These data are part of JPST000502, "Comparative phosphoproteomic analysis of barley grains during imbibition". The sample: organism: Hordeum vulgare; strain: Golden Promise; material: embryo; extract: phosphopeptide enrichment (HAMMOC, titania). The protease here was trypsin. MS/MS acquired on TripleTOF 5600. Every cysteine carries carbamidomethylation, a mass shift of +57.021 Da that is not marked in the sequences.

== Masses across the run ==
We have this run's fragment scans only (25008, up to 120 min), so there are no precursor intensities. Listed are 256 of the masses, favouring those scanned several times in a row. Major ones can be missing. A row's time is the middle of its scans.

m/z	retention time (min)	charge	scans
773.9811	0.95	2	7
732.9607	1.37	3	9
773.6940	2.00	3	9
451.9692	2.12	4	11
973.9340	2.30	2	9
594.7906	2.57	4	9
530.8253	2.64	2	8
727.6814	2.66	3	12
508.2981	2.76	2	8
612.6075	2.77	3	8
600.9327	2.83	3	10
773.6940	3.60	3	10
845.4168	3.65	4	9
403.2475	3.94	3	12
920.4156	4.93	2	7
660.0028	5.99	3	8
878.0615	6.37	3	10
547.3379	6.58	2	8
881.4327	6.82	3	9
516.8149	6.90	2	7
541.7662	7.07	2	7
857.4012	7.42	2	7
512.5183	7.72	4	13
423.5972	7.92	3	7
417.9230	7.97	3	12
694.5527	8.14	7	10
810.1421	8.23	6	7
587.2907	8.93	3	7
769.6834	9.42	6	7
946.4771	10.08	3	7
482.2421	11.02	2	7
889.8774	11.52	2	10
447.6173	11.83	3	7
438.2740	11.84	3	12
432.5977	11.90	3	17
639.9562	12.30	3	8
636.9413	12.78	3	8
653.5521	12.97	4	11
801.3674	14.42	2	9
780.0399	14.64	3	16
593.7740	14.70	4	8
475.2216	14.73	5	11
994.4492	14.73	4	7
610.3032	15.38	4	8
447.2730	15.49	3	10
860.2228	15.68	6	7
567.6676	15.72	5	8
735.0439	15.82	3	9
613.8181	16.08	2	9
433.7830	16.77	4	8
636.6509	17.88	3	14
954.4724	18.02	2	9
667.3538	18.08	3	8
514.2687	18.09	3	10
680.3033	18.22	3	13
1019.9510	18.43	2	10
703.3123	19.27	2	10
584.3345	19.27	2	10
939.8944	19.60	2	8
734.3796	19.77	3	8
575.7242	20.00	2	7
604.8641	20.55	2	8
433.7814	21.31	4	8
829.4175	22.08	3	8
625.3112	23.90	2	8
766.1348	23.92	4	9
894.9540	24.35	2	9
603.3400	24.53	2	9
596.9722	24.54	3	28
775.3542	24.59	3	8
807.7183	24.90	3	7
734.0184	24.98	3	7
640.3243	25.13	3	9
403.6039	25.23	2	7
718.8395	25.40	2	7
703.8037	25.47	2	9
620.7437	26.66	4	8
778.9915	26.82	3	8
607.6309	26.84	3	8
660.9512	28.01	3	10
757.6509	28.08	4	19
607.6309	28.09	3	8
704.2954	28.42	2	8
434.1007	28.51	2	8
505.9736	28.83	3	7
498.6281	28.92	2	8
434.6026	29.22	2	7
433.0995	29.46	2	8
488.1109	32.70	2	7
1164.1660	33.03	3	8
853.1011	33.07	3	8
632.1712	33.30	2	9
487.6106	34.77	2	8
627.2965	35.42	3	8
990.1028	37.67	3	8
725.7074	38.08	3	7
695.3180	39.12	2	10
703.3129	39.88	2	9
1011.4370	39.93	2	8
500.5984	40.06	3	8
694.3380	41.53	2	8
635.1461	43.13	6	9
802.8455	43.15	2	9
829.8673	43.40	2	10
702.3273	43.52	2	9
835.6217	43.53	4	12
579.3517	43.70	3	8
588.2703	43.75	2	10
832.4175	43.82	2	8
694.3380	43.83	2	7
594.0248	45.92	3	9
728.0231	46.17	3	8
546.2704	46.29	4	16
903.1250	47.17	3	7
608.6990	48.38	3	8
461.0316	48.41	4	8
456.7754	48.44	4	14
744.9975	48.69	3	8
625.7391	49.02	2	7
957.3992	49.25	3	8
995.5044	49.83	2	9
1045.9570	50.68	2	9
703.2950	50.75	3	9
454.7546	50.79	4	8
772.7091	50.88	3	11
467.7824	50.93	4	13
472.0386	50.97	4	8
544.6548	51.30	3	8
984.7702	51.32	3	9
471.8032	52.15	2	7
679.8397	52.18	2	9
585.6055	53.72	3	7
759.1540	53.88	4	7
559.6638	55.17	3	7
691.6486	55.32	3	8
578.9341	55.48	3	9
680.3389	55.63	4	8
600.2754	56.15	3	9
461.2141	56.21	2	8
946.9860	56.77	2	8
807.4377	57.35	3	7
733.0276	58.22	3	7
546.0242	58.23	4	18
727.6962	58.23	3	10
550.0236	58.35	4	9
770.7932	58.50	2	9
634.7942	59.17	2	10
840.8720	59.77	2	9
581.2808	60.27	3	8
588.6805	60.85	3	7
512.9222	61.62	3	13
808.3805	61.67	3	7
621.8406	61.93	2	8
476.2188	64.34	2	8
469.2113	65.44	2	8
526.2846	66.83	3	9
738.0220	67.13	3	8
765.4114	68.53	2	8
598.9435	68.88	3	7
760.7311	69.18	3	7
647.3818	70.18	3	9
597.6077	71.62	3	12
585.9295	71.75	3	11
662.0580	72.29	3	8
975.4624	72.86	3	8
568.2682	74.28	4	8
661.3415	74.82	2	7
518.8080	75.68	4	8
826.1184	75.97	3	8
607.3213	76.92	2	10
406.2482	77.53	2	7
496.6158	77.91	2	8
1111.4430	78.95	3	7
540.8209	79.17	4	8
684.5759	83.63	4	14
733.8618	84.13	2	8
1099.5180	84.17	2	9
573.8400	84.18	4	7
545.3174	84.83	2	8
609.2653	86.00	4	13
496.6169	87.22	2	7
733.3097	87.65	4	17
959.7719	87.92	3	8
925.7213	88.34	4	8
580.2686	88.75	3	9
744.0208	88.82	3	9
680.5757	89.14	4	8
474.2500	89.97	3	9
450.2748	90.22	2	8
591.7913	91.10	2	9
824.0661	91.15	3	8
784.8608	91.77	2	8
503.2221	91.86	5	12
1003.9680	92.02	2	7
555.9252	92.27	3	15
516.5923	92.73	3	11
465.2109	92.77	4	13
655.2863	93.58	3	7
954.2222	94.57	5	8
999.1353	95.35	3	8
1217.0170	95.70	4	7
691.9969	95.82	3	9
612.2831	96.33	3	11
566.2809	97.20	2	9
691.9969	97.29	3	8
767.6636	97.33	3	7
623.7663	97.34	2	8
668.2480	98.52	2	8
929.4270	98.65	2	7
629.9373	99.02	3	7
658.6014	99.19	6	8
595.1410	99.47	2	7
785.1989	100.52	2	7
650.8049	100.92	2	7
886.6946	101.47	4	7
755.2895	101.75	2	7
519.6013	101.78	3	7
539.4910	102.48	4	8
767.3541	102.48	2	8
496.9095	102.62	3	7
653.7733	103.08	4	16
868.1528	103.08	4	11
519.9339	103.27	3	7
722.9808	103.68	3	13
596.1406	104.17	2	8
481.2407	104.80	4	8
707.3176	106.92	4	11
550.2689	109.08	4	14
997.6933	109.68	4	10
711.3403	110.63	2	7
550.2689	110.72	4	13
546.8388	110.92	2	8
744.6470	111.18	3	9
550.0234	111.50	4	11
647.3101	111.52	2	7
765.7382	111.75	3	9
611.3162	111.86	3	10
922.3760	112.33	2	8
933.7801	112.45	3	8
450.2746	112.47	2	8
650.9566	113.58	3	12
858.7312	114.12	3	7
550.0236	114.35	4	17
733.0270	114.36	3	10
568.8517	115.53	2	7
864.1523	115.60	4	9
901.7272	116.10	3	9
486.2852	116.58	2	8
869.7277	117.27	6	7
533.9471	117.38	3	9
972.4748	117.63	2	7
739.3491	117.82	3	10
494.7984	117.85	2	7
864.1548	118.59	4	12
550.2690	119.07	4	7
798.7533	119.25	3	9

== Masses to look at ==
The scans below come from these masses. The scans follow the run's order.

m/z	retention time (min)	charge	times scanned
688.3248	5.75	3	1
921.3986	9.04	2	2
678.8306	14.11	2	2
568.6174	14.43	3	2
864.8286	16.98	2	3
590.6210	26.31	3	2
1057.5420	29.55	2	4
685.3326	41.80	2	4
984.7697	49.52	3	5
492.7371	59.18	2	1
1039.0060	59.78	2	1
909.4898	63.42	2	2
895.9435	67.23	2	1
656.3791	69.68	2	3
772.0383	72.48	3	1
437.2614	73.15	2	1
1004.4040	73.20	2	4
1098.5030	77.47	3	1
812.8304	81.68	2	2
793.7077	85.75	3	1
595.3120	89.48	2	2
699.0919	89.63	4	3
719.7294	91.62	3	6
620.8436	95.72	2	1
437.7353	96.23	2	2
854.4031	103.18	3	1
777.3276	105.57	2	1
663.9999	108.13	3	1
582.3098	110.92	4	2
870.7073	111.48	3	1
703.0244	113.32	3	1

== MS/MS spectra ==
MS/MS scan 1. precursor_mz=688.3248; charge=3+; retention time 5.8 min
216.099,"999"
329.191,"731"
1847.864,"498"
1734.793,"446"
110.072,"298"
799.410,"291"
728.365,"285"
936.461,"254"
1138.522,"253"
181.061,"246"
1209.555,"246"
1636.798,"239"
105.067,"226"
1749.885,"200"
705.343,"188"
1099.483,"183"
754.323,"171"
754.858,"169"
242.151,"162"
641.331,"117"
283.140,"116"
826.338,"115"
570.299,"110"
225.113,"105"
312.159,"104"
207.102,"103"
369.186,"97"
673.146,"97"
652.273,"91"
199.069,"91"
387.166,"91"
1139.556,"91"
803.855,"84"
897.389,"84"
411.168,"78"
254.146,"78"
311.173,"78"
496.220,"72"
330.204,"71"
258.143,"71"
Peptide candidates:
  SQLGAVSLASDHASATAS[Phospho]PGR - 80%
  SQLGAVSLASDHASAT[Phospho]ASPGR - 20%
Peak identities for the first candidate: 110.072: imm H; 199.069: b2-NH3; 216.099: b2; 242.151: int QL; 258.143: int AVS; 311.173: b3-H2O; 312.159: b3-NH3; 329.191: y3; 570.299: y6-H3PO4; 641.331: y7-H3PO4; 705.343: y15-H3PO4^2+; 728.365: y8-H3PO4; 754.323: y15^2+; 799.410: y9-H3PO4; 803.855: y16^2+; 826.338: y8; 897.389: y9; 936.461: y10-H3PO4; 1138.522: y12-H3PO4; 1209.555: y13-H3PO4; 1636.798: b18-H3PO4; 1734.793: b18; 1749.885: y19-H3PO4; 1847.864: y19

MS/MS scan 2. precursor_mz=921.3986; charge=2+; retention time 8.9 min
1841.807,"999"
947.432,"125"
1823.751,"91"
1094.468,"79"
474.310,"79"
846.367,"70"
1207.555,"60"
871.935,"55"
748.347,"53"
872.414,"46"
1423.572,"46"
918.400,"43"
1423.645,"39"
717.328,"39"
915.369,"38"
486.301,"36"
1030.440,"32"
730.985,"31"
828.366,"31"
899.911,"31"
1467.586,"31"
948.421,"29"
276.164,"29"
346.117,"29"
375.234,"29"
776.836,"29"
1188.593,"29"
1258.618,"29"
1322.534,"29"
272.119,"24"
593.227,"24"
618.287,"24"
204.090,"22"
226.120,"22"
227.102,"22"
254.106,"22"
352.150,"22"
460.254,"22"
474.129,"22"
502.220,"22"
Peptide candidates:
  TTSETDLM[Oxidation]TEY[Phospho]VVTR - 99%
Peak identities: 272.119: b3-H2O; 276.164: y2; 375.234: y3; 474.129: int TEY[Phospho]; 474.310: y4; 502.220: b5-H2O; 717.328: y5; 748.347: b7; 776.836: y12^2+; 828.366: y6-H2O; 846.367: y6; 872.414: precursor-H3PO4^2+; 947.432: y7; 1094.468: y8; 1207.555: y9; 1423.645: y11; 1467.586: b12; 1841.807: precursor

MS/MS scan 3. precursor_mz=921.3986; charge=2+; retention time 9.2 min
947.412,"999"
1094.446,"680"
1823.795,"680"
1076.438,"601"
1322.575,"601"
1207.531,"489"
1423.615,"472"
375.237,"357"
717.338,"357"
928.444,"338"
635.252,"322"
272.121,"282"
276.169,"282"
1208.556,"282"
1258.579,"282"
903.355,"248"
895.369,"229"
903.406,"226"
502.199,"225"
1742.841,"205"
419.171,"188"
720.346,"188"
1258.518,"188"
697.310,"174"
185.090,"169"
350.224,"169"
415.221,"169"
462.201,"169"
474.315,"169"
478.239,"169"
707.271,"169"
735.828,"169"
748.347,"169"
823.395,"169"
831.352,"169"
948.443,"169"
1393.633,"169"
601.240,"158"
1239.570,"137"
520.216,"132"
Same precursor as scan 2 and at about the same time. Shared peaks include scan 2's b7, y2, y3, y5, y7, y8, y9 and y11.
Peptide candidates:
  TTSETDLM[Oxidation]TEY[Phospho]VVTR - 99%
Peak identities: 185.090: b2-H2O; 272.121: b3-H2O; 276.169: y2; 375.237: y3; 419.171: b4; 520.216: b5; 635.252: b6; 717.338: y5; 748.347: b7; 895.369: b8; 947.412: y7; 1076.438: y8-H2O; 1094.446: y8; 1207.531: y9; 1322.575: y10; 1423.615: y11

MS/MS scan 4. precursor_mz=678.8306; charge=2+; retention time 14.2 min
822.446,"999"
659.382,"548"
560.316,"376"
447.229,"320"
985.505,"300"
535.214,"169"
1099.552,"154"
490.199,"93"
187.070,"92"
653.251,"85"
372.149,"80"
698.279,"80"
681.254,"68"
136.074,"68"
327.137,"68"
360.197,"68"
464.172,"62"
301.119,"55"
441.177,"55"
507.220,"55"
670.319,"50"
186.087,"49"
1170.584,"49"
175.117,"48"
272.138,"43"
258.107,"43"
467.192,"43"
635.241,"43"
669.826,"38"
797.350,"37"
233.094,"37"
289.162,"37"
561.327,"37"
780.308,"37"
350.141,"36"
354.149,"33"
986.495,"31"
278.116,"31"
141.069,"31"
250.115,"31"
Peptide candidates:
  ADANYYVLSANR - 99%
Peak identities: 136.074: imm Y; 175.117: y1; 186.087: int AN; 187.070: b2; 258.107: b3; 272.138: y2-NH3; 289.162: y2; 360.197: y3; 372.149: b4; 441.177: int NYY; 447.229: y4; 507.220: a5; 535.214: b5; 560.316: y5; 659.382: y6; 669.826: precursor-H2O^2+; 670.319: precursor-NH3^2+; 681.254: b6-NH3; 698.279: b6; 780.308: b7-NH3; 797.350: b7; 822.446: y7; 985.505: y8; 1099.552: y9; 1170.584: y10

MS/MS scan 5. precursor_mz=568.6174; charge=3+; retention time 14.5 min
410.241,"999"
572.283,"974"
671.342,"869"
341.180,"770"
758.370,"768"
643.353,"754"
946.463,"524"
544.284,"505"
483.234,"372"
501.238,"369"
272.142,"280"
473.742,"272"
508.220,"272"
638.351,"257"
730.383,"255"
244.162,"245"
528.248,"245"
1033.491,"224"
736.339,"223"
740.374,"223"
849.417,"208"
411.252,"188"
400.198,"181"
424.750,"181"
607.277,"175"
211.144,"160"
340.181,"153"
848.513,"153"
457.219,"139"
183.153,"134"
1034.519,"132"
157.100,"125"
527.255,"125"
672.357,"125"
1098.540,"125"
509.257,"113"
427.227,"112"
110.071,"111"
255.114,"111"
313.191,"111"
Peptide candidates:
  RDQTAVSPLEVPS[Phospho]PK - 99%
Peak identities: 157.100: y3-H3PO4^2+; 211.144: int PL; 244.162: y2; 255.114: b2-NH3; 313.191: y3-H3PO4; 400.198: b3; 410.241: y4-H3PO4; 424.750: y8-H3PO4^2+; 473.742: y8^2+; 483.234: b4-H2O; 501.238: b4; 508.220: y4; 544.284: a5; 572.283: b5; 607.277: y5; 638.351: y6-H3PO4; 643.353: a6; 671.342: b6; 730.383: b14-H3PO4^2+; 736.339: y6; 740.374: b7-H2O; 758.370: b7; 849.417: y7; 946.463: y8; 1033.491: y9

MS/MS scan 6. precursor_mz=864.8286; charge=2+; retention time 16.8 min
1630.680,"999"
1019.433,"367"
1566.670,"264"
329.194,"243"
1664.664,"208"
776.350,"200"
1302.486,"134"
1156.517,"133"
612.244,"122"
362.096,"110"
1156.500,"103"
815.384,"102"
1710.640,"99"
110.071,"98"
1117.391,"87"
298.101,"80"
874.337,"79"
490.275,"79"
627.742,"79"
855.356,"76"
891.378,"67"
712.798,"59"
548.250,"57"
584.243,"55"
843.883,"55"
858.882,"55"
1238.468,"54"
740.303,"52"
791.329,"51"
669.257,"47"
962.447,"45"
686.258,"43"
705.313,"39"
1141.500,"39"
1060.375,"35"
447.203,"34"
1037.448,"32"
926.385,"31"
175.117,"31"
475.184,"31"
Peptide candidates:
  [Acetyl]-M[Oxidation]DGLHGADACFS[Phospho]PGR - 99%
Peak identities: 110.071: imm H; 175.117: y1; 298.101: b3-CH4SO; 329.194: y3; 362.096: b3; 475.184: b4; 612.244: b5; 627.742: y11^2+; 669.257: b6; 705.313: y6-H3PO4; 712.798: y13^2+; 740.303: b7; 776.350: y7-H3PO4; 791.329: b8-CH4SO; 874.337: y7; 891.378: y8-H3PO4; 926.385: b9; 1019.433: y10-H3PO4; 1060.375: y9; 1156.500: y11-H3PO4; 1302.486: b12-H3PO4

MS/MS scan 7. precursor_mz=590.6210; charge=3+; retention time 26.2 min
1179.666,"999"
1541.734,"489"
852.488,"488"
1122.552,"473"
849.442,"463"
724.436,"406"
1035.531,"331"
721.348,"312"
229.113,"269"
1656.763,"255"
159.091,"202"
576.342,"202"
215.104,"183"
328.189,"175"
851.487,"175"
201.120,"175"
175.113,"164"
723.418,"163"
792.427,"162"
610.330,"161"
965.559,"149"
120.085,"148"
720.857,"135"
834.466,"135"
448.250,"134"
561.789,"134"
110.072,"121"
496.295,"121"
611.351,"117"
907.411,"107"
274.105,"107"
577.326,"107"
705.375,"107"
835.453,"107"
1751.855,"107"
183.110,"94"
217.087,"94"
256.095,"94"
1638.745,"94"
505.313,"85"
Peptide candidates:
  LDTGNFSWGSEATTRK - 99%
Peak identities: 159.091: imm W; 201.120: a2; 256.095: int DTG-H2O; 274.105: int DTG; 505.313: y4; 561.789: y10^2+; 576.342: y5; 720.857: y13^2+; 792.427: y7; 849.442: y8; 1035.531: y9; 1122.552: y10; 1541.734: y14; 1638.745: y15-H2O; 1656.763: y15

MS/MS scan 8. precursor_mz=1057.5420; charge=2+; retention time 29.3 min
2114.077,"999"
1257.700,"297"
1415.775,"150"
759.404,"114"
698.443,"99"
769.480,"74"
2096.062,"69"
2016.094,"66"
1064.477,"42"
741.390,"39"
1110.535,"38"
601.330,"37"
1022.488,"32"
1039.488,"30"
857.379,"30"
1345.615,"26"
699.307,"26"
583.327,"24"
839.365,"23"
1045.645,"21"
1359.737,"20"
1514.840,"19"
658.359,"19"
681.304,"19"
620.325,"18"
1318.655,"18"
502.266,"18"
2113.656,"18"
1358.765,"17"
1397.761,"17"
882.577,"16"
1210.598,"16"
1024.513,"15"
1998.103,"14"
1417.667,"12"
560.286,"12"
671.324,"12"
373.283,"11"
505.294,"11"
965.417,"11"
Peptide candidates:
  LAFS[Phospho]TVGTPDYIAPEVLLK - 90%
  LAFST[Phospho]VGTPDYIAPEVLLK - 5%
Peak identities for the first candidate: 373.283: y3; 502.266: b5-H3PO4; 601.330: b6-H3PO4; 658.359: b7-H3PO4; 681.304: b6-H2O; 698.443: y6; 699.307: b6; 759.404: b8-H3PO4; 769.480: y7; 839.365: b8-H2O; 857.379: b8; 882.577: y8; 1045.645: y9; 1257.700: y11; 1318.655: b13-H3PO4; 1345.615: b12; 1358.765: y12; 1397.761: y13-H2O; 1415.775: y13; 1514.840: y14; 2114.077: precursor

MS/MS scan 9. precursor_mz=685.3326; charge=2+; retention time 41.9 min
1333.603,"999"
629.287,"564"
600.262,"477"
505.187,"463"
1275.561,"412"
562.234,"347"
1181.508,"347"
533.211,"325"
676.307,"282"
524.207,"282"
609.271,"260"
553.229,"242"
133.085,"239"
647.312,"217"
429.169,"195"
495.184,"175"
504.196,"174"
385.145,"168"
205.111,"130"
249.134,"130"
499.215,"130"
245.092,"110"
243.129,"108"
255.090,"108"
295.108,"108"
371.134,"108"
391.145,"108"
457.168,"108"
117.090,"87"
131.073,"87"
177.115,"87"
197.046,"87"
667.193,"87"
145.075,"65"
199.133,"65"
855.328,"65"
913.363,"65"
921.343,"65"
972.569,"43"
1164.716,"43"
Peptide candidates: not identified

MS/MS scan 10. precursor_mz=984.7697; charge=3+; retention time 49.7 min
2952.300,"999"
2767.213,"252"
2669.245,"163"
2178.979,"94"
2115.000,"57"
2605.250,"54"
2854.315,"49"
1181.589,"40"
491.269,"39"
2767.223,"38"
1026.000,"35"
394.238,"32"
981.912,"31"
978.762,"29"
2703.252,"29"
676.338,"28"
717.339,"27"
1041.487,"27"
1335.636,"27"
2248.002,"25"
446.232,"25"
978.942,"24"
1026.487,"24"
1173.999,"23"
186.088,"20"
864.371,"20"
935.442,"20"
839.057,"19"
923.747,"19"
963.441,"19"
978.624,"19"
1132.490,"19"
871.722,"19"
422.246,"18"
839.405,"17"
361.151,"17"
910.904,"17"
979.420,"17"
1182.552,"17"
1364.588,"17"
Peptide candidates:
  NAPGGPLS[Phospho]PGGFSVNRPGTGGMM[Oxidation]PGM[Oxidation]PGSR - 85%
Peak identities: 186.088: b2; 676.338: b8-H3PO4; 717.339: y7; 864.371: y8; 910.904: y18^2+; 963.441: precursor-CH4SO^3+; 978.762: precursor-H2O^3+; 1041.487: y21^2+; 1132.490: b12; 1364.588: y14; 2115.000: y22-CH4SO; 2178.979: y22; 2248.002: y23-H3PO4; 2669.245: y28-H3PO4; 2767.213: y28; 2952.300: precursor

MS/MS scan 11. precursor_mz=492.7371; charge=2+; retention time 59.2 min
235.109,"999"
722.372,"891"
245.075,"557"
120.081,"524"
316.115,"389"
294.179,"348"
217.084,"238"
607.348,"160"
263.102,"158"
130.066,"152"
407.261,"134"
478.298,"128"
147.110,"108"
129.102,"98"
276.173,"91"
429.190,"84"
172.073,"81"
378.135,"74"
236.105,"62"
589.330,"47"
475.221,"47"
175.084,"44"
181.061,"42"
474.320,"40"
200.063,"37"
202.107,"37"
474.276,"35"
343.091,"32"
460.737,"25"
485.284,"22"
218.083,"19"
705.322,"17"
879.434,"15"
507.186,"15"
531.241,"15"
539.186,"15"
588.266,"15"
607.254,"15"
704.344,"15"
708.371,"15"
Peptide candidates:
  DFDEALFK - 99%
Peak identities: 120.081: imm F; 129.102: y1-H2O; 147.110: y1; 235.109: a2; 245.075: int DE; 263.102: b2; 294.179: y2; 316.115: int DEA; 378.135: b3; 407.261: y3; 478.298: y4; 589.330: y5-H2O; 607.348: y5; 704.344: y6-H2O; 722.372: y6

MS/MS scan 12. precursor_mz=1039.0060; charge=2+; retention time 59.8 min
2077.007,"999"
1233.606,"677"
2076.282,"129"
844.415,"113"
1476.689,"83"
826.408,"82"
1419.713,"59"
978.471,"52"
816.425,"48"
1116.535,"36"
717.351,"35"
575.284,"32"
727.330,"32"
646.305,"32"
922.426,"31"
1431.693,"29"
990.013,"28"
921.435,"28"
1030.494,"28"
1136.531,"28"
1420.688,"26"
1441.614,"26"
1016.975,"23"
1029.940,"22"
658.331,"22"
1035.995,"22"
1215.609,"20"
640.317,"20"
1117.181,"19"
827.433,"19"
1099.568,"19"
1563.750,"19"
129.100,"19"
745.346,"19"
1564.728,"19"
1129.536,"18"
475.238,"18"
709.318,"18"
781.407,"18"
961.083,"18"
Peptide candidates:
  VVVSESGWPSAGGFAASAGNAR - 90%
Peak identities: 575.284: y6; 640.317: b7-H2O; 658.331: b7; 717.351: y8; 816.425: a8; 826.408: b8-H2O; 844.415: b8; 921.435: y10; 978.471: y11; 1030.494: precursor-NH3^2+; 1136.531: y13; 1215.609: y14-H2O; 1233.606: y14; 1431.693: b15; 1476.689: y16; 1563.750: y17; 2077.007: precursor

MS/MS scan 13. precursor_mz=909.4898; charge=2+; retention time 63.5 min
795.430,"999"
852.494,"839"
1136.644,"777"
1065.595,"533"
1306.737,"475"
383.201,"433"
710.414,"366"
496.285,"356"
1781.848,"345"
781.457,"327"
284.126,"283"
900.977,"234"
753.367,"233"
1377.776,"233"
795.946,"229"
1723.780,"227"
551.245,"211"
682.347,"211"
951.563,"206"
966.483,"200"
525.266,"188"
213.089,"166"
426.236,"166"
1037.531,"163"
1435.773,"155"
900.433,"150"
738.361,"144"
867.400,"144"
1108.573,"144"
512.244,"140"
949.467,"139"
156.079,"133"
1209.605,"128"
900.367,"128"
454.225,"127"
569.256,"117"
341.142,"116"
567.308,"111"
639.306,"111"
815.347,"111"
Peptide candidates:
  DLPDAGLANVAATLINLH - 99%
Peak identities: 156.079: y1; 341.142: int PDAG; 383.201: y3; 454.225: int PDAGL; 496.285: y4; 512.244: b5; 525.266: int PDAGLA; 551.245: b6-H2O; 569.256: b6; 682.347: b7; 710.414: y6; 753.367: b8; 781.457: y7; 795.430: y16^2+; 852.494: y8; 900.977: precursor-NH3^2+; 949.467: b10-NH3; 951.563: y9; 966.483: b10; 1037.531: b11; 1065.595: y10; 1108.573: b12; 1136.644: y11; 1209.605: b13; 1306.737: y13; 1377.776: y14; 1435.773: b15

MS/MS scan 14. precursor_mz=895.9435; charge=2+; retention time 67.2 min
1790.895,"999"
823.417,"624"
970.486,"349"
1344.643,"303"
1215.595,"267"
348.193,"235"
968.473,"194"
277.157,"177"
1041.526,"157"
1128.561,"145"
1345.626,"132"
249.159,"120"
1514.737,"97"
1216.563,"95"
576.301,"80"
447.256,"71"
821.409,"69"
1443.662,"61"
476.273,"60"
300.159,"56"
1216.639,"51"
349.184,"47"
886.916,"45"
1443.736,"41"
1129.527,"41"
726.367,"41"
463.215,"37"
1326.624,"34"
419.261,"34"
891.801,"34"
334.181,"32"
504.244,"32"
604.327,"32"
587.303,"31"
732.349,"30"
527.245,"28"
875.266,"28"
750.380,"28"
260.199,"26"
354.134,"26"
Peptide candidates:
  IYAVESSAFPSYSEIK - 99%
Peak identities: 249.159: a2; 260.199: y2; 277.157: b2; 348.193: b3; 447.256: b4; 476.273: y4; 576.301: b5; 726.367: y6; 732.349: b7-H2O; 750.380: b7; 821.409: b8; 823.417: y7; 968.473: b9; 970.486: y8; 1041.526: y9; 1128.561: y10; 1215.595: y11; 1326.624: y12-H2O; 1344.643: y12; 1514.737: y14; 1790.895: precursor

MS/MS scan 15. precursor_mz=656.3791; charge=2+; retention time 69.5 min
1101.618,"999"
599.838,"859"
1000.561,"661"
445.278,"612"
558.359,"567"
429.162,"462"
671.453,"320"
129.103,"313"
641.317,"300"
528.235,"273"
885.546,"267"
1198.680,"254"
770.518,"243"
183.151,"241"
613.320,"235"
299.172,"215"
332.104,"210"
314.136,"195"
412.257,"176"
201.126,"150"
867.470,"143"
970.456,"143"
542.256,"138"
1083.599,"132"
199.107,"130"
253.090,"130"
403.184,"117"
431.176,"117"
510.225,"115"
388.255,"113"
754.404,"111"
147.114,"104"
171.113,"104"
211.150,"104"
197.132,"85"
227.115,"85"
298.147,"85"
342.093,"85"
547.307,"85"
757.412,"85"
Peptide candidates:
  LPTDDVLLGQIK - 99%
Peak identities: 129.103: y1-H2O; 147.114: y1; 171.113: int LG; 183.151: a2; 199.107: int PT; 299.172: int LGQ; 314.136: int PTD; 388.255: y3; 412.257: int LLGQ; 429.162: int PTDD; 431.176: int TDDV; 445.278: y4; 528.235: int PTDDV; 542.256: b5; 558.359: y5; 599.838: y11^2+; 613.320: a6; 641.317: b6; 671.453: y6; 754.404: b7; 770.518: y7; 867.470: b8; 885.546: y8; 1000.561: y9; 1083.599: y10-H2O; 1101.618: y10; 1198.680: y11

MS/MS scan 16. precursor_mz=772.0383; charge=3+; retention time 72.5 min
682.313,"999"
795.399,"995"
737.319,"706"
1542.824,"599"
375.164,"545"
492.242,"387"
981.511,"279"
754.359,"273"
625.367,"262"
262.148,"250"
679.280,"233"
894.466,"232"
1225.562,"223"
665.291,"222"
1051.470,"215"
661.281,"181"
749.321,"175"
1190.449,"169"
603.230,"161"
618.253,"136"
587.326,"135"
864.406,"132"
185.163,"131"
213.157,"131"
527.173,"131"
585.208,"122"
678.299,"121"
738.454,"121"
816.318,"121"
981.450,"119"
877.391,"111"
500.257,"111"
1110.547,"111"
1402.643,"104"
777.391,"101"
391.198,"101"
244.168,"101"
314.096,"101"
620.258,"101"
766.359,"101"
Peptide candidates:
  LVPYNPNYQDESVLW[Trp->Kynurenin]TESR - 90%
Peak identities: 185.163: a2; 213.157: b2; 262.148: y2; 375.164: int PYN; 391.198: y3; 492.242: y4; 587.326: b5; 618.253: int PNYQD; 665.291: y5-NH3; 682.313: y5; 749.321: int PYNPNY; 766.359: precursor-NH3^3+; 777.391: y6-H2O; 795.399: y6; 864.406: y14^2+; 894.466: y7; 981.511: y8; 1051.470: y17^2+; 1110.547: y9; 1225.562: y10; 1402.643: b12-H2O

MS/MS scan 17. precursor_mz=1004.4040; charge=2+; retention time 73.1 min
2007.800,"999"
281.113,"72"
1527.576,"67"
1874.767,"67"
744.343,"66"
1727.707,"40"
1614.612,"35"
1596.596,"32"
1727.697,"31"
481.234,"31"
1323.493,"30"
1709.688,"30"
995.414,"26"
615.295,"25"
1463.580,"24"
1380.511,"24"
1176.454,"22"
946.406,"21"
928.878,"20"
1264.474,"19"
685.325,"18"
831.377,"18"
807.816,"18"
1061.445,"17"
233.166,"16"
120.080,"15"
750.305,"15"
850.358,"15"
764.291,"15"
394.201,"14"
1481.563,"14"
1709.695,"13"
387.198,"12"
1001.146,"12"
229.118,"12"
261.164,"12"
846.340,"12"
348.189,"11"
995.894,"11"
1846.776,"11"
Peptide candidates:
  VEEKEESDDDM[Oxidation]GFSLFD - 99%
Peak identities: 120.080: imm F; 229.118: b2; 281.113: y2; 394.201: y3; 481.234: y4; 615.295: b5; 685.325: y6; 744.343: b6; 764.291: b13^2+; 807.816: b14^2+; 831.377: b7; 928.878: b16-H2O^2+; 946.406: b8; 995.414: precursor-H2O^2+; 995.894: precursor-NH3^2+; 1061.445: b9; 1176.454: b10; 1264.474: y11; 1323.493: b11; 1380.511: b12; 1463.580: b13-CH4SO; 1527.576: b13; 1596.596: b14-H2O; 1614.612: b14; 1709.688: b15-H2O; 1727.697: b15; 1846.776: a16; 1874.767: b16; 2007.800: precursor

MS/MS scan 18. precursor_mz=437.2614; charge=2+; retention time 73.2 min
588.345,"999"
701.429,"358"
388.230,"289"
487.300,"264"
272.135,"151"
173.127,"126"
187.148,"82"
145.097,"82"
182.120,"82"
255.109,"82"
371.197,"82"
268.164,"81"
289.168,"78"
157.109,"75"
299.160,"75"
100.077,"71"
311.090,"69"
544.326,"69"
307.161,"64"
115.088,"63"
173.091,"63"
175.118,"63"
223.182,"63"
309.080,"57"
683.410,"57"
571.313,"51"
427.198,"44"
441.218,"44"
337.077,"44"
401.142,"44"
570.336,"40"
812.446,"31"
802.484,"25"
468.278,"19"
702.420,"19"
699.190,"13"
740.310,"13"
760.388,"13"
Peptide candidates:
  ATITVVNR - 99%
Peak identities: 145.097: a2; 157.109: y1-H2O; 173.091: b2; 175.118: y1; 268.164: b3-H2O; 272.135: y2-NH3; 371.197: y3-NH3; 388.230: y3; 468.278: b5-H2O; 487.300: y4; 570.336: y5-H2O; 571.313: y5-NH3; 588.345: y5; 683.410: y6-H2O; 701.429: y6; 802.484: y7

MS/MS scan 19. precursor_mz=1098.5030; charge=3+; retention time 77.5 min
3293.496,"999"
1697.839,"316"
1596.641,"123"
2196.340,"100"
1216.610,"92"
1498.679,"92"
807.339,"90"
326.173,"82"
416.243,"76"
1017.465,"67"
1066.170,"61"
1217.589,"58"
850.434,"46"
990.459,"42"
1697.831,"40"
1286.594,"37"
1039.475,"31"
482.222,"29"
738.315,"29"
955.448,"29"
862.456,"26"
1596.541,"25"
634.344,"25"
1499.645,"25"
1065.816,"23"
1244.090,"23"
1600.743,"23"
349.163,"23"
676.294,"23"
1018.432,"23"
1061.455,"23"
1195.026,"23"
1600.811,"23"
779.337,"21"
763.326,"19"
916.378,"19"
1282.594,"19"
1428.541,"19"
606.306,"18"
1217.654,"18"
Peptide candidates:
  APHNEEEPISLS[Phospho]PDPPGTEPEQIDFAPATK - 85%
Peak identities: 349.163: int PHN; 416.243: y4; 482.222: int PPGTE; 634.344: y6; 807.339: b7; 862.456: y8; 955.448: y18^2+; 990.459: b19-H3PO4^2+; 1017.465: b9; 1216.610: y11; 1217.589: b11; 1244.090: y23^2+; 1286.594: b12-H3PO4; 1498.679: b14-H3PO4; 1596.641: b14; 1600.811: y15; 1697.839: y16

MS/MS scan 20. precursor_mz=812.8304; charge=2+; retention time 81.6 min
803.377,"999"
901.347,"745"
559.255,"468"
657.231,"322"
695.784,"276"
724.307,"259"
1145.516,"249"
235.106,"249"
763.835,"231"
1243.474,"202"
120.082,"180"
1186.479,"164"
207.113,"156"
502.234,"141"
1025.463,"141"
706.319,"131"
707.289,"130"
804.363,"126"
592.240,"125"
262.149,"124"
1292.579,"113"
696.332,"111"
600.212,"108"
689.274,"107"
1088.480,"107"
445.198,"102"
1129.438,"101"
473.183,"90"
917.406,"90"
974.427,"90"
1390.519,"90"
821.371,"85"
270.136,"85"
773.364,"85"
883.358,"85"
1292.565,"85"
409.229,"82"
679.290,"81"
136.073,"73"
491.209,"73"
Peptide candidates:
  SFFGGGGNPFGGGGS[Phospho]SR - 85%
  SFFGGGGNPFGGGGSS[Phospho]R - 15%
Peak identities for the first candidate: 120.082: imm F; 207.113: a2; 235.106: b2; 262.149: y2; 502.234: y6-H3PO4; 559.255: y7-H3PO4; 592.240: b7-H2O; 600.212: y6; 657.231: y7; 695.784: y15^2+; 706.319: y8-H3PO4; 707.289: b8-NH3; 724.307: b8; 763.835: precursor-H3PO4^2+; 803.377: y9-H3PO4; 821.371: b9; 883.358: y9-H2O; 901.347: y9; 917.406: y10-H3PO4; 974.427: y11-H3PO4; 1025.463: b11; 1088.480: y13-H3PO4; 1129.438: y12; 1145.516: y14-H3PO4; 1186.479: y13; 1243.474: y14; 1292.579: y15-H3PO4

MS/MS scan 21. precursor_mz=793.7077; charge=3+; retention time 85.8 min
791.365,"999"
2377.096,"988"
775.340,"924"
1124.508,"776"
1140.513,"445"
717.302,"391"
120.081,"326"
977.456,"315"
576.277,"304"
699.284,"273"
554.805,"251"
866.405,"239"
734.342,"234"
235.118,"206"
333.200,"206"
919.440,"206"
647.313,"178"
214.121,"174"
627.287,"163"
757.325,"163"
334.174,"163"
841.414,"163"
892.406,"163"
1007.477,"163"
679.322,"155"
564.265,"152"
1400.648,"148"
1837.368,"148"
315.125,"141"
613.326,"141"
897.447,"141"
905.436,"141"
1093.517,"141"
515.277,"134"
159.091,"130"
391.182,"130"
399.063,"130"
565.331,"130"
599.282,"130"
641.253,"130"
Peptide candidates:
  LQHSGGPYGENIFWGSAGADWK isolated at M+2 - 90%
Peak identities: 120.081: imm F; 159.091: imm W; 576.277: y5; 627.287: b12^2+; 647.313: y6; 734.342: y7; 791.365: y8; 892.406: b17-H2O^2+; 977.456: y9; 1124.508: y10; 1140.513: b11; 1400.648: b13; 2377.096: precursor

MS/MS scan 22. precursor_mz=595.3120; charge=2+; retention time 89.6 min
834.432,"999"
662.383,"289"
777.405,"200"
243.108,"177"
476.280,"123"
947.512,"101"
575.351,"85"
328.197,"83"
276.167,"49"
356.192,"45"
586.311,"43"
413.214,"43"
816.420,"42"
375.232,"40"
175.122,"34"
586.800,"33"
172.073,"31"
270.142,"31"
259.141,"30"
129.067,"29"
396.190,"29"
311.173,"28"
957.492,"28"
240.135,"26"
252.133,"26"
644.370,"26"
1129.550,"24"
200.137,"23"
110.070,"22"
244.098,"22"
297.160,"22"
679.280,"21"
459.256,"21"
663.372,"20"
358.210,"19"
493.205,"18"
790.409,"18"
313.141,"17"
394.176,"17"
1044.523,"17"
Peptide candidates:
  AGNLGDSVTVTR - 99%
Peak identities: 129.067: b2; 172.073: int GN; 175.122: y1; 243.108: b3; 259.141: y2-NH3; 276.167: y2; 328.197: a4; 356.192: b4; 358.210: y3-NH3; 375.232: y3; 396.190: b5-NH3; 413.214: b5; 459.256: y4-NH3; 476.280: y4; 575.351: y5; 586.311: precursor-H2O^2+; 586.800: precursor-NH3^2+; 644.370: y6-H2O; 662.383: y6; 777.405: y7; 816.420: y8-H2O; 834.432: y8; 947.512: y9; 1044.523: y10-NH3

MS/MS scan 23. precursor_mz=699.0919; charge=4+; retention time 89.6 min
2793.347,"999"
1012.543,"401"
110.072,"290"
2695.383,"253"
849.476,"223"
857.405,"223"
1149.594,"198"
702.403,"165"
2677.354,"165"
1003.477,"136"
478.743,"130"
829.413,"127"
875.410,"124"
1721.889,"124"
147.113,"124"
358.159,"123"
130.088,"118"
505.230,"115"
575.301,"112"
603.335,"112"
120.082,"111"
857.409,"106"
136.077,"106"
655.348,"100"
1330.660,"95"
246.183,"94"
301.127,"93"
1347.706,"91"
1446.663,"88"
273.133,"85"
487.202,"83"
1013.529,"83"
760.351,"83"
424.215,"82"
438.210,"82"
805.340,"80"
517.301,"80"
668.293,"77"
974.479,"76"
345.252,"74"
Peptide candidates:
  SSSS[Phospho]PRGPHVIFNPTHYFVEEVVK - 40%
  S[Phospho]SSSPRGPHVIFNPTHYFVEEVVK - 30%
  SS[Phospho]SSPRGPHVIFNPTHYFVEEVVK - 10%
  SSS[Phospho]SPRGPHVIFNPTHYFVEEVVK - 10%
Peak identities for the first candidate: 110.072: imm H; 120.082: imm F; 130.088: y1-NH3; 136.077: imm Y; 147.113: y1; 246.183: y2; 345.252: y3; 358.159: b10^3+; 438.210: b9-H3PO4^2+; 487.202: b9^2+; 505.230: int FVEE; 575.301: y9^2+; 603.335: y5; 702.403: y6; 849.476: y7; 875.410: b9-H3PO4; 974.479: b10-H3PO4; 1012.543: y8; 1149.594: y9; 1330.660: y11-NH3; 1347.706: y11; 1446.663: b13; 1721.889: y14; 2793.347: precursor

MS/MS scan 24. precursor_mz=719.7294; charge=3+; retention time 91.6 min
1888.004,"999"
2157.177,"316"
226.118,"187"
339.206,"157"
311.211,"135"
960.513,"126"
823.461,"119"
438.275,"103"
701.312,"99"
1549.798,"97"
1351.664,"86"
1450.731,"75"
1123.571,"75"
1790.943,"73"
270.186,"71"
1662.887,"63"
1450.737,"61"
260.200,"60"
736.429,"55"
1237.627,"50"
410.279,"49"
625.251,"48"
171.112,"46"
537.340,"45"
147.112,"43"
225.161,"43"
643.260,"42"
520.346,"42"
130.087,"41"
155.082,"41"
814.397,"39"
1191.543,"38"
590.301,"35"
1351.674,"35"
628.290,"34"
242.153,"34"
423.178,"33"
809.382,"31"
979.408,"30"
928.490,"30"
Peptide candidates:
  LGVPGAIVVNNYHSSEFLLK - 99%
Peak identities: 130.087: y1-NH3; 147.112: y1; 155.082: int PG; 171.112: b2; 226.118: int PGA; 260.200: y2; 270.186: b3; 438.275: int PGAIV; 520.346: y4; 537.340: int PGAIVV; 736.429: y6; 823.461: y7; 960.513: y8; 1123.571: y9; 1237.627: y10; 1351.664: y11; 1450.731: y12; 1549.798: y13; 1662.887: y14; 1790.943: y16; 1888.004: y17; 2157.177: precursor

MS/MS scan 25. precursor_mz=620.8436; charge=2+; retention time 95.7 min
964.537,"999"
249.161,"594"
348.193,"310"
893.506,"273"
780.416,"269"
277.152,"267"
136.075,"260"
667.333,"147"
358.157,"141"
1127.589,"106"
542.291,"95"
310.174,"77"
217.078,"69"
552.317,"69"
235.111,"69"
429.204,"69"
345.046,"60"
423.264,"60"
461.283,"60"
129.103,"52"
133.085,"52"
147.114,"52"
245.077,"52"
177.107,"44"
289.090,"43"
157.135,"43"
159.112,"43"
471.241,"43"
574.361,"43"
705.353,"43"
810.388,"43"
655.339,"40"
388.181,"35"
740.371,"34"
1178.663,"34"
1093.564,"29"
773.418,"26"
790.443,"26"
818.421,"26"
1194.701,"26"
Peptide candidates:
  LYALIDEIYK - 99%
Peak identities: 129.103: y1-H2O; 136.075: imm Y; 147.114: y1; 235.111: int YA; 245.077: int DE; 249.161: a2; 277.152: b2; 310.174: y2; 348.193: b3; 423.264: y3; 461.283: b4; 574.361: b5; 667.333: y5; 780.416: y6; 818.421: b7; 893.506: y7; 964.537: y8; 1127.589: y9

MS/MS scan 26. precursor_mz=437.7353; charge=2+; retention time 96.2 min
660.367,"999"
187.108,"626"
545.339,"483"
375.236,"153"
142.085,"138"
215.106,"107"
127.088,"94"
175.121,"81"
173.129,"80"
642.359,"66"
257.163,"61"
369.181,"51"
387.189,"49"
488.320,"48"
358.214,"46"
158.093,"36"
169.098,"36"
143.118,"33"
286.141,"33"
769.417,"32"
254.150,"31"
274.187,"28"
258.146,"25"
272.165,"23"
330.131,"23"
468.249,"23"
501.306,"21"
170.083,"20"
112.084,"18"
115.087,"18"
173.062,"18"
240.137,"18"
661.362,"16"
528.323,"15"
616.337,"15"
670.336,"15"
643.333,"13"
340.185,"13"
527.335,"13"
Peptide candidates:
  DVDGITVR - 99%
Peak identities: 158.093: y1-NH3; 175.121: y1; 187.108: a2; 215.106: b2; 257.163: y2-NH3; 274.187: y2; 286.141: int DGI; 330.131: b3; 358.214: y3-NH3; 375.236: y3; 387.189: int DGIT; 488.320: y4; 527.335: y5-H2O; 528.323: y5-NH3; 545.339: y5; 642.359: y6-H2O; 643.333: y6-NH3; 660.367: y6

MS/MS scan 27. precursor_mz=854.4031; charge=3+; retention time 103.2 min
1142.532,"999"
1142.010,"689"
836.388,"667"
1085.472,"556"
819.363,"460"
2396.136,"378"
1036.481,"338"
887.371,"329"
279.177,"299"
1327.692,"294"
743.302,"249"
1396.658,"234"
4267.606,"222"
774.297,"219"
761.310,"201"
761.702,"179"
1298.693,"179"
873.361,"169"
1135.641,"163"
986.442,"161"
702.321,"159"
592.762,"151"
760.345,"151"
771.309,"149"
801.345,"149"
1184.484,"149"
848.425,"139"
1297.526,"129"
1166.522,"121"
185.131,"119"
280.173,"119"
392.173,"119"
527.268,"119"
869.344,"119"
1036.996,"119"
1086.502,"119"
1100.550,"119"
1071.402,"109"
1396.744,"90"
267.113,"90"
Peptide candidates:
  RGVS[Phospho]M[Oxidation]GATTNILVGGGDKDEDIIF - 20%
  RGVSM[Oxidation]GATT[Phospho]NILVGGGDKDEDIIF - 20%
  RGVSM[Oxidation]GAT[Phospho]TNILVGGGDKDEDIIF - 15%
Peak identities for the first candidate: 592.762: b11^2+; 1036.481: b21-H3PO4^2+; 1085.472: b21^2+; 1142.010: b22^2+; 1184.484: b11; 1298.693: b13-H3PO4; 1396.658: b13; 2396.136: b23

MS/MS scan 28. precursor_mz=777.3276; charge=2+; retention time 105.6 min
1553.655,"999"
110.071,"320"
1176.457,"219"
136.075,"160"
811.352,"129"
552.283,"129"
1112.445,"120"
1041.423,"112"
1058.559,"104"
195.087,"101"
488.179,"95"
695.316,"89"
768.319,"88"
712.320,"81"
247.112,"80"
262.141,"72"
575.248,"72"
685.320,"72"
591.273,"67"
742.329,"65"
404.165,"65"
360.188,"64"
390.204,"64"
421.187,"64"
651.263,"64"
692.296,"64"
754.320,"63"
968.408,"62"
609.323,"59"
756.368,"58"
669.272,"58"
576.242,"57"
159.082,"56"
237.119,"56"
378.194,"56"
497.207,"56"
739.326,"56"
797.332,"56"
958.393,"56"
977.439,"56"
Peptide candidates:
  YTIAM[Oxidation]M[Oxidation]GYAEEDK - 99%
Peak identities: 136.075: imm Y; 237.119: a2; 247.112: b2-H2O; 262.141: y2; 360.188: b3-H2O; 591.273: y5; 754.320: y6; 768.319: precursor-H2O^2+; 811.352: y7; 958.393: y8; 1041.423: y9-CH4SO; 1176.457: y10; 1553.655: precursor

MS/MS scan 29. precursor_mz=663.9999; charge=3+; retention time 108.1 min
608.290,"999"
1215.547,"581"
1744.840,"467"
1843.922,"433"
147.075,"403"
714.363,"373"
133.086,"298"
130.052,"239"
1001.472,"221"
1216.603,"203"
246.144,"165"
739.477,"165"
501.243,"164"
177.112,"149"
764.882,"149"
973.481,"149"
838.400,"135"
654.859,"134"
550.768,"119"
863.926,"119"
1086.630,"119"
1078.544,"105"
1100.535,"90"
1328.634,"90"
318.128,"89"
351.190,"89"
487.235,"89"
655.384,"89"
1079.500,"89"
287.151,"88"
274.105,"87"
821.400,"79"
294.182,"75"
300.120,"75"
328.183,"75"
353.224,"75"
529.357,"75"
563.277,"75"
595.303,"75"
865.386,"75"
Peptide candidates:
  HGRPFWGYVDLVTTDVQ - 99%
Peak identities: 130.052: y1-NH3; 147.075: y1; 246.144: y2; 318.128: int TTD; 328.183: int VDL; 351.190: b3; 501.243: b8^2+; 550.768: b9^2+; 563.277: y5; 595.303: b5; 608.290: b10^2+; 714.363: b12^2+; 764.882: b13^2+; 821.400: b7-NH3; 838.400: b7; 863.926: b15-H2O^2+; 973.481: a8; 1001.472: b8; 1100.535: b9; 1215.547: b10; 1328.634: b11; 1744.840: b15; 1843.922: b16

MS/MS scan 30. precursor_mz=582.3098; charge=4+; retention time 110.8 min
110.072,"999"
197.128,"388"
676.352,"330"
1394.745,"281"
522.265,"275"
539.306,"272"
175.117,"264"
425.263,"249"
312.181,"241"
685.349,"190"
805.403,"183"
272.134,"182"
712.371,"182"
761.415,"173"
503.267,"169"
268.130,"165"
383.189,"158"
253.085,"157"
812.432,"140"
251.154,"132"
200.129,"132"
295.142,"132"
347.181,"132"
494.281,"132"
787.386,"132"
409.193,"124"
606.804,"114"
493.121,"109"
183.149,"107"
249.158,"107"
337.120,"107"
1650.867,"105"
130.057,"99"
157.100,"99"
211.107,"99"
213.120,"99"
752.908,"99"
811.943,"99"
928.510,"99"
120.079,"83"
Peptide candidates:
  RDHLYLEREPLVEHNIHR - 99%
Peak identities: 110.072: imm H; 175.117: y1; 272.134: b2; 312.181: y2; 409.193: b3; 425.263: y3; 539.306: y4; 606.804: b9^2+; 676.352: y5; 685.349: b5; 752.908: b12-NH3^2+; 761.415: b12^2+; 787.386: y6-H2O; 805.403: y6; 812.432: y13-H2O^2+; 1650.867: b13

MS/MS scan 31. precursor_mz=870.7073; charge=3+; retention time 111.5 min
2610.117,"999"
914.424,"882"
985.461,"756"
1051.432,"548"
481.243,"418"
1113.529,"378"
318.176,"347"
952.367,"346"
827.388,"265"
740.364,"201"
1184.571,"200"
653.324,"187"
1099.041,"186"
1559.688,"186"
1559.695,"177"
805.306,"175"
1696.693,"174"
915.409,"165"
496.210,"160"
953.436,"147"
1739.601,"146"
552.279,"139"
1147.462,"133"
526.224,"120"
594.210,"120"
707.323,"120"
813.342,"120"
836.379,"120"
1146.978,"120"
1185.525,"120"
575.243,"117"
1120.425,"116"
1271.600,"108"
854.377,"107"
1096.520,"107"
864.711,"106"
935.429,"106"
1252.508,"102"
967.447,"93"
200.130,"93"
Peptide candidates:
  HSTST[Phospho]PNFVSGGSSAQASSSTAYGNK - 45%
  HS[Phospho]TSTPNFVSGGSSAQASSSTAYGNK - 20%
  HSTS[Phospho]TPNFVSGGSSAQASSSTAYGNK - 20%
  HST[Phospho]STPNFVSGGSSAQASSSTAYGNK - 5%
Peak identities for the first candidate: 318.176: y3; 481.243: y4; 496.210: b5-H3PO4; 526.224: b9^2+; 552.279: y5; 653.324: y6; 707.323: b7-H3PO4; 740.364: y7; 805.306: b7; 813.342: b16^2+; 827.388: y8; 854.377: b8-H3PO4; 864.711: precursor-H2O^3+; 914.424: y9; 952.367: b8; 953.436: b9-H3PO4; 967.447: y10-H2O; 985.461: y10; 1051.432: b9; 1113.529: y11; 1120.425: b10-H2O; 1146.978: b23^2+; 1184.571: y12; 1252.508: b12; 1271.600: y13; 1559.695: y17; 1696.693: b17; 2610.117: precursor

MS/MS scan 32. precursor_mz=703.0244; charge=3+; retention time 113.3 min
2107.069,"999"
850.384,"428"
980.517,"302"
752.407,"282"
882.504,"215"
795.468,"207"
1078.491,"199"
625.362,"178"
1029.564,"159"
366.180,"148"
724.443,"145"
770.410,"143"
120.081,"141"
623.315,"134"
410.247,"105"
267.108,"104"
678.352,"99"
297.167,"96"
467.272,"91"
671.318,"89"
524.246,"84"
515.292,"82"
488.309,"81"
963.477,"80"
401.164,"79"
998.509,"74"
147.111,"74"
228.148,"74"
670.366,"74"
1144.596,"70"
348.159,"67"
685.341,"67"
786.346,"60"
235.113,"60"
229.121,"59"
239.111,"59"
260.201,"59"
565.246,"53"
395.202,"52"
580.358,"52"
Peptide candidates:
  ARS[Phospho]LGLGDLDFSAVHEVLK - 99%
Peak identities: 120.081: imm F; 147.111: y1; 228.148: b2; 260.201: y2; 267.108: int HE; 297.167: b3-H3PO4; 366.180: int VHE; 395.202: int SAVH; 401.164: int GDLD; 410.247: b4-H3PO4; 467.272: b5-H3PO4; 488.309: y4; 515.292: y9^2+; 565.246: b5; 580.358: b6-H3PO4; 625.362: y5; 670.366: precursor-H3PO4^3+; 678.352: y12-NH3^2+; 724.443: y6; 752.407: b8-H3PO4; 795.468: y7; 850.384: b8; 882.504: y8; 963.477: b9; 980.517: b10-H3PO4; 1029.564: y9; 1078.491: b10; 1144.596: y10; 2107.069: precursor

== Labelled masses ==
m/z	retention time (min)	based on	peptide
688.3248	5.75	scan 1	SQLGAVSLASDHASATAS[Phospho]PGR (site uncertain)
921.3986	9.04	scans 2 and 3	TTSETDLM[Oxidation]TEY[Phospho]VVTR
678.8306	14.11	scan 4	ADANYYVLSANR
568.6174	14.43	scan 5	RDQTAVSPLEVPS[Phospho]PK
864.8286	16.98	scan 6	[Acetyl]-M[Oxidation]DGLHGADACFS[Phospho]PGR
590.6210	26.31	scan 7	LDTGNFSWGSEATTRK
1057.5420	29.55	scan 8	LAFS[Phospho]TVGTPDYIAPEVLLK (site uncertain)
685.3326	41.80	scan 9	unknown
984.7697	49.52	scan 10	NAPGGPLS[Phospho]PGGFSVNRPGTGGMM[Oxidation]PGM[Oxidation]PGSR
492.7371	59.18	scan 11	DFDEALFK
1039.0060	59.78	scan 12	VVVSESGWPSAGGFAASAGNAR
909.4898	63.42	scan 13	DLPDAGLANVAATLINLH
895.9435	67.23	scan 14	IYAVESSAFPSYSEIK
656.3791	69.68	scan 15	LPTDDVLLGQIK
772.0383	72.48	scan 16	LVPYNPNYQDESVLW[Trp->Kynurenin]TESR
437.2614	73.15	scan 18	ATITVVNR
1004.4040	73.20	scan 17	VEEKEESDDDM[Oxidation]GFSLFD
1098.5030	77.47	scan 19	APHNEEEPISLS[Phospho]PDPPGTEPEQIDFAPATK
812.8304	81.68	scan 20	SFFGGGGNPFGGGGS[Phospho]SR (site uncertain)
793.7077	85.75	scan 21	LQHSGGPYGENIFWGSAGADWK isolated at M+2
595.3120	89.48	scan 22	AGNLGDSVTVTR
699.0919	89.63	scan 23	SSSS[Phospho]PRGPHVIFNPTHYFVEEVVK (site uncertain)
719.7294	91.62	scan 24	LGVPGAIVVNNYHSSEFLLK
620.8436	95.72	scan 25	LYALIDEIYK
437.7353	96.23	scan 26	DVDGITVR
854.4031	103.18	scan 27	RGVS[Phospho]M[Oxidation]GATTNILVGGGDKDEDIIF (only a guess)
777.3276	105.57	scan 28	YTIAM[Oxidation]M[Oxidation]GYAEEDK
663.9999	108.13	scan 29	HGRPFWGYVDLVTTDVQ
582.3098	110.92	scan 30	RDHLYLEREPLVEHNIHR
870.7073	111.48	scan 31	HSTST[Phospho]PNFVSGGSSAQASSSTAYGNK (site uncertain)
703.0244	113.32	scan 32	ARS[Phospho]LGLGDLDFSAVHEVLK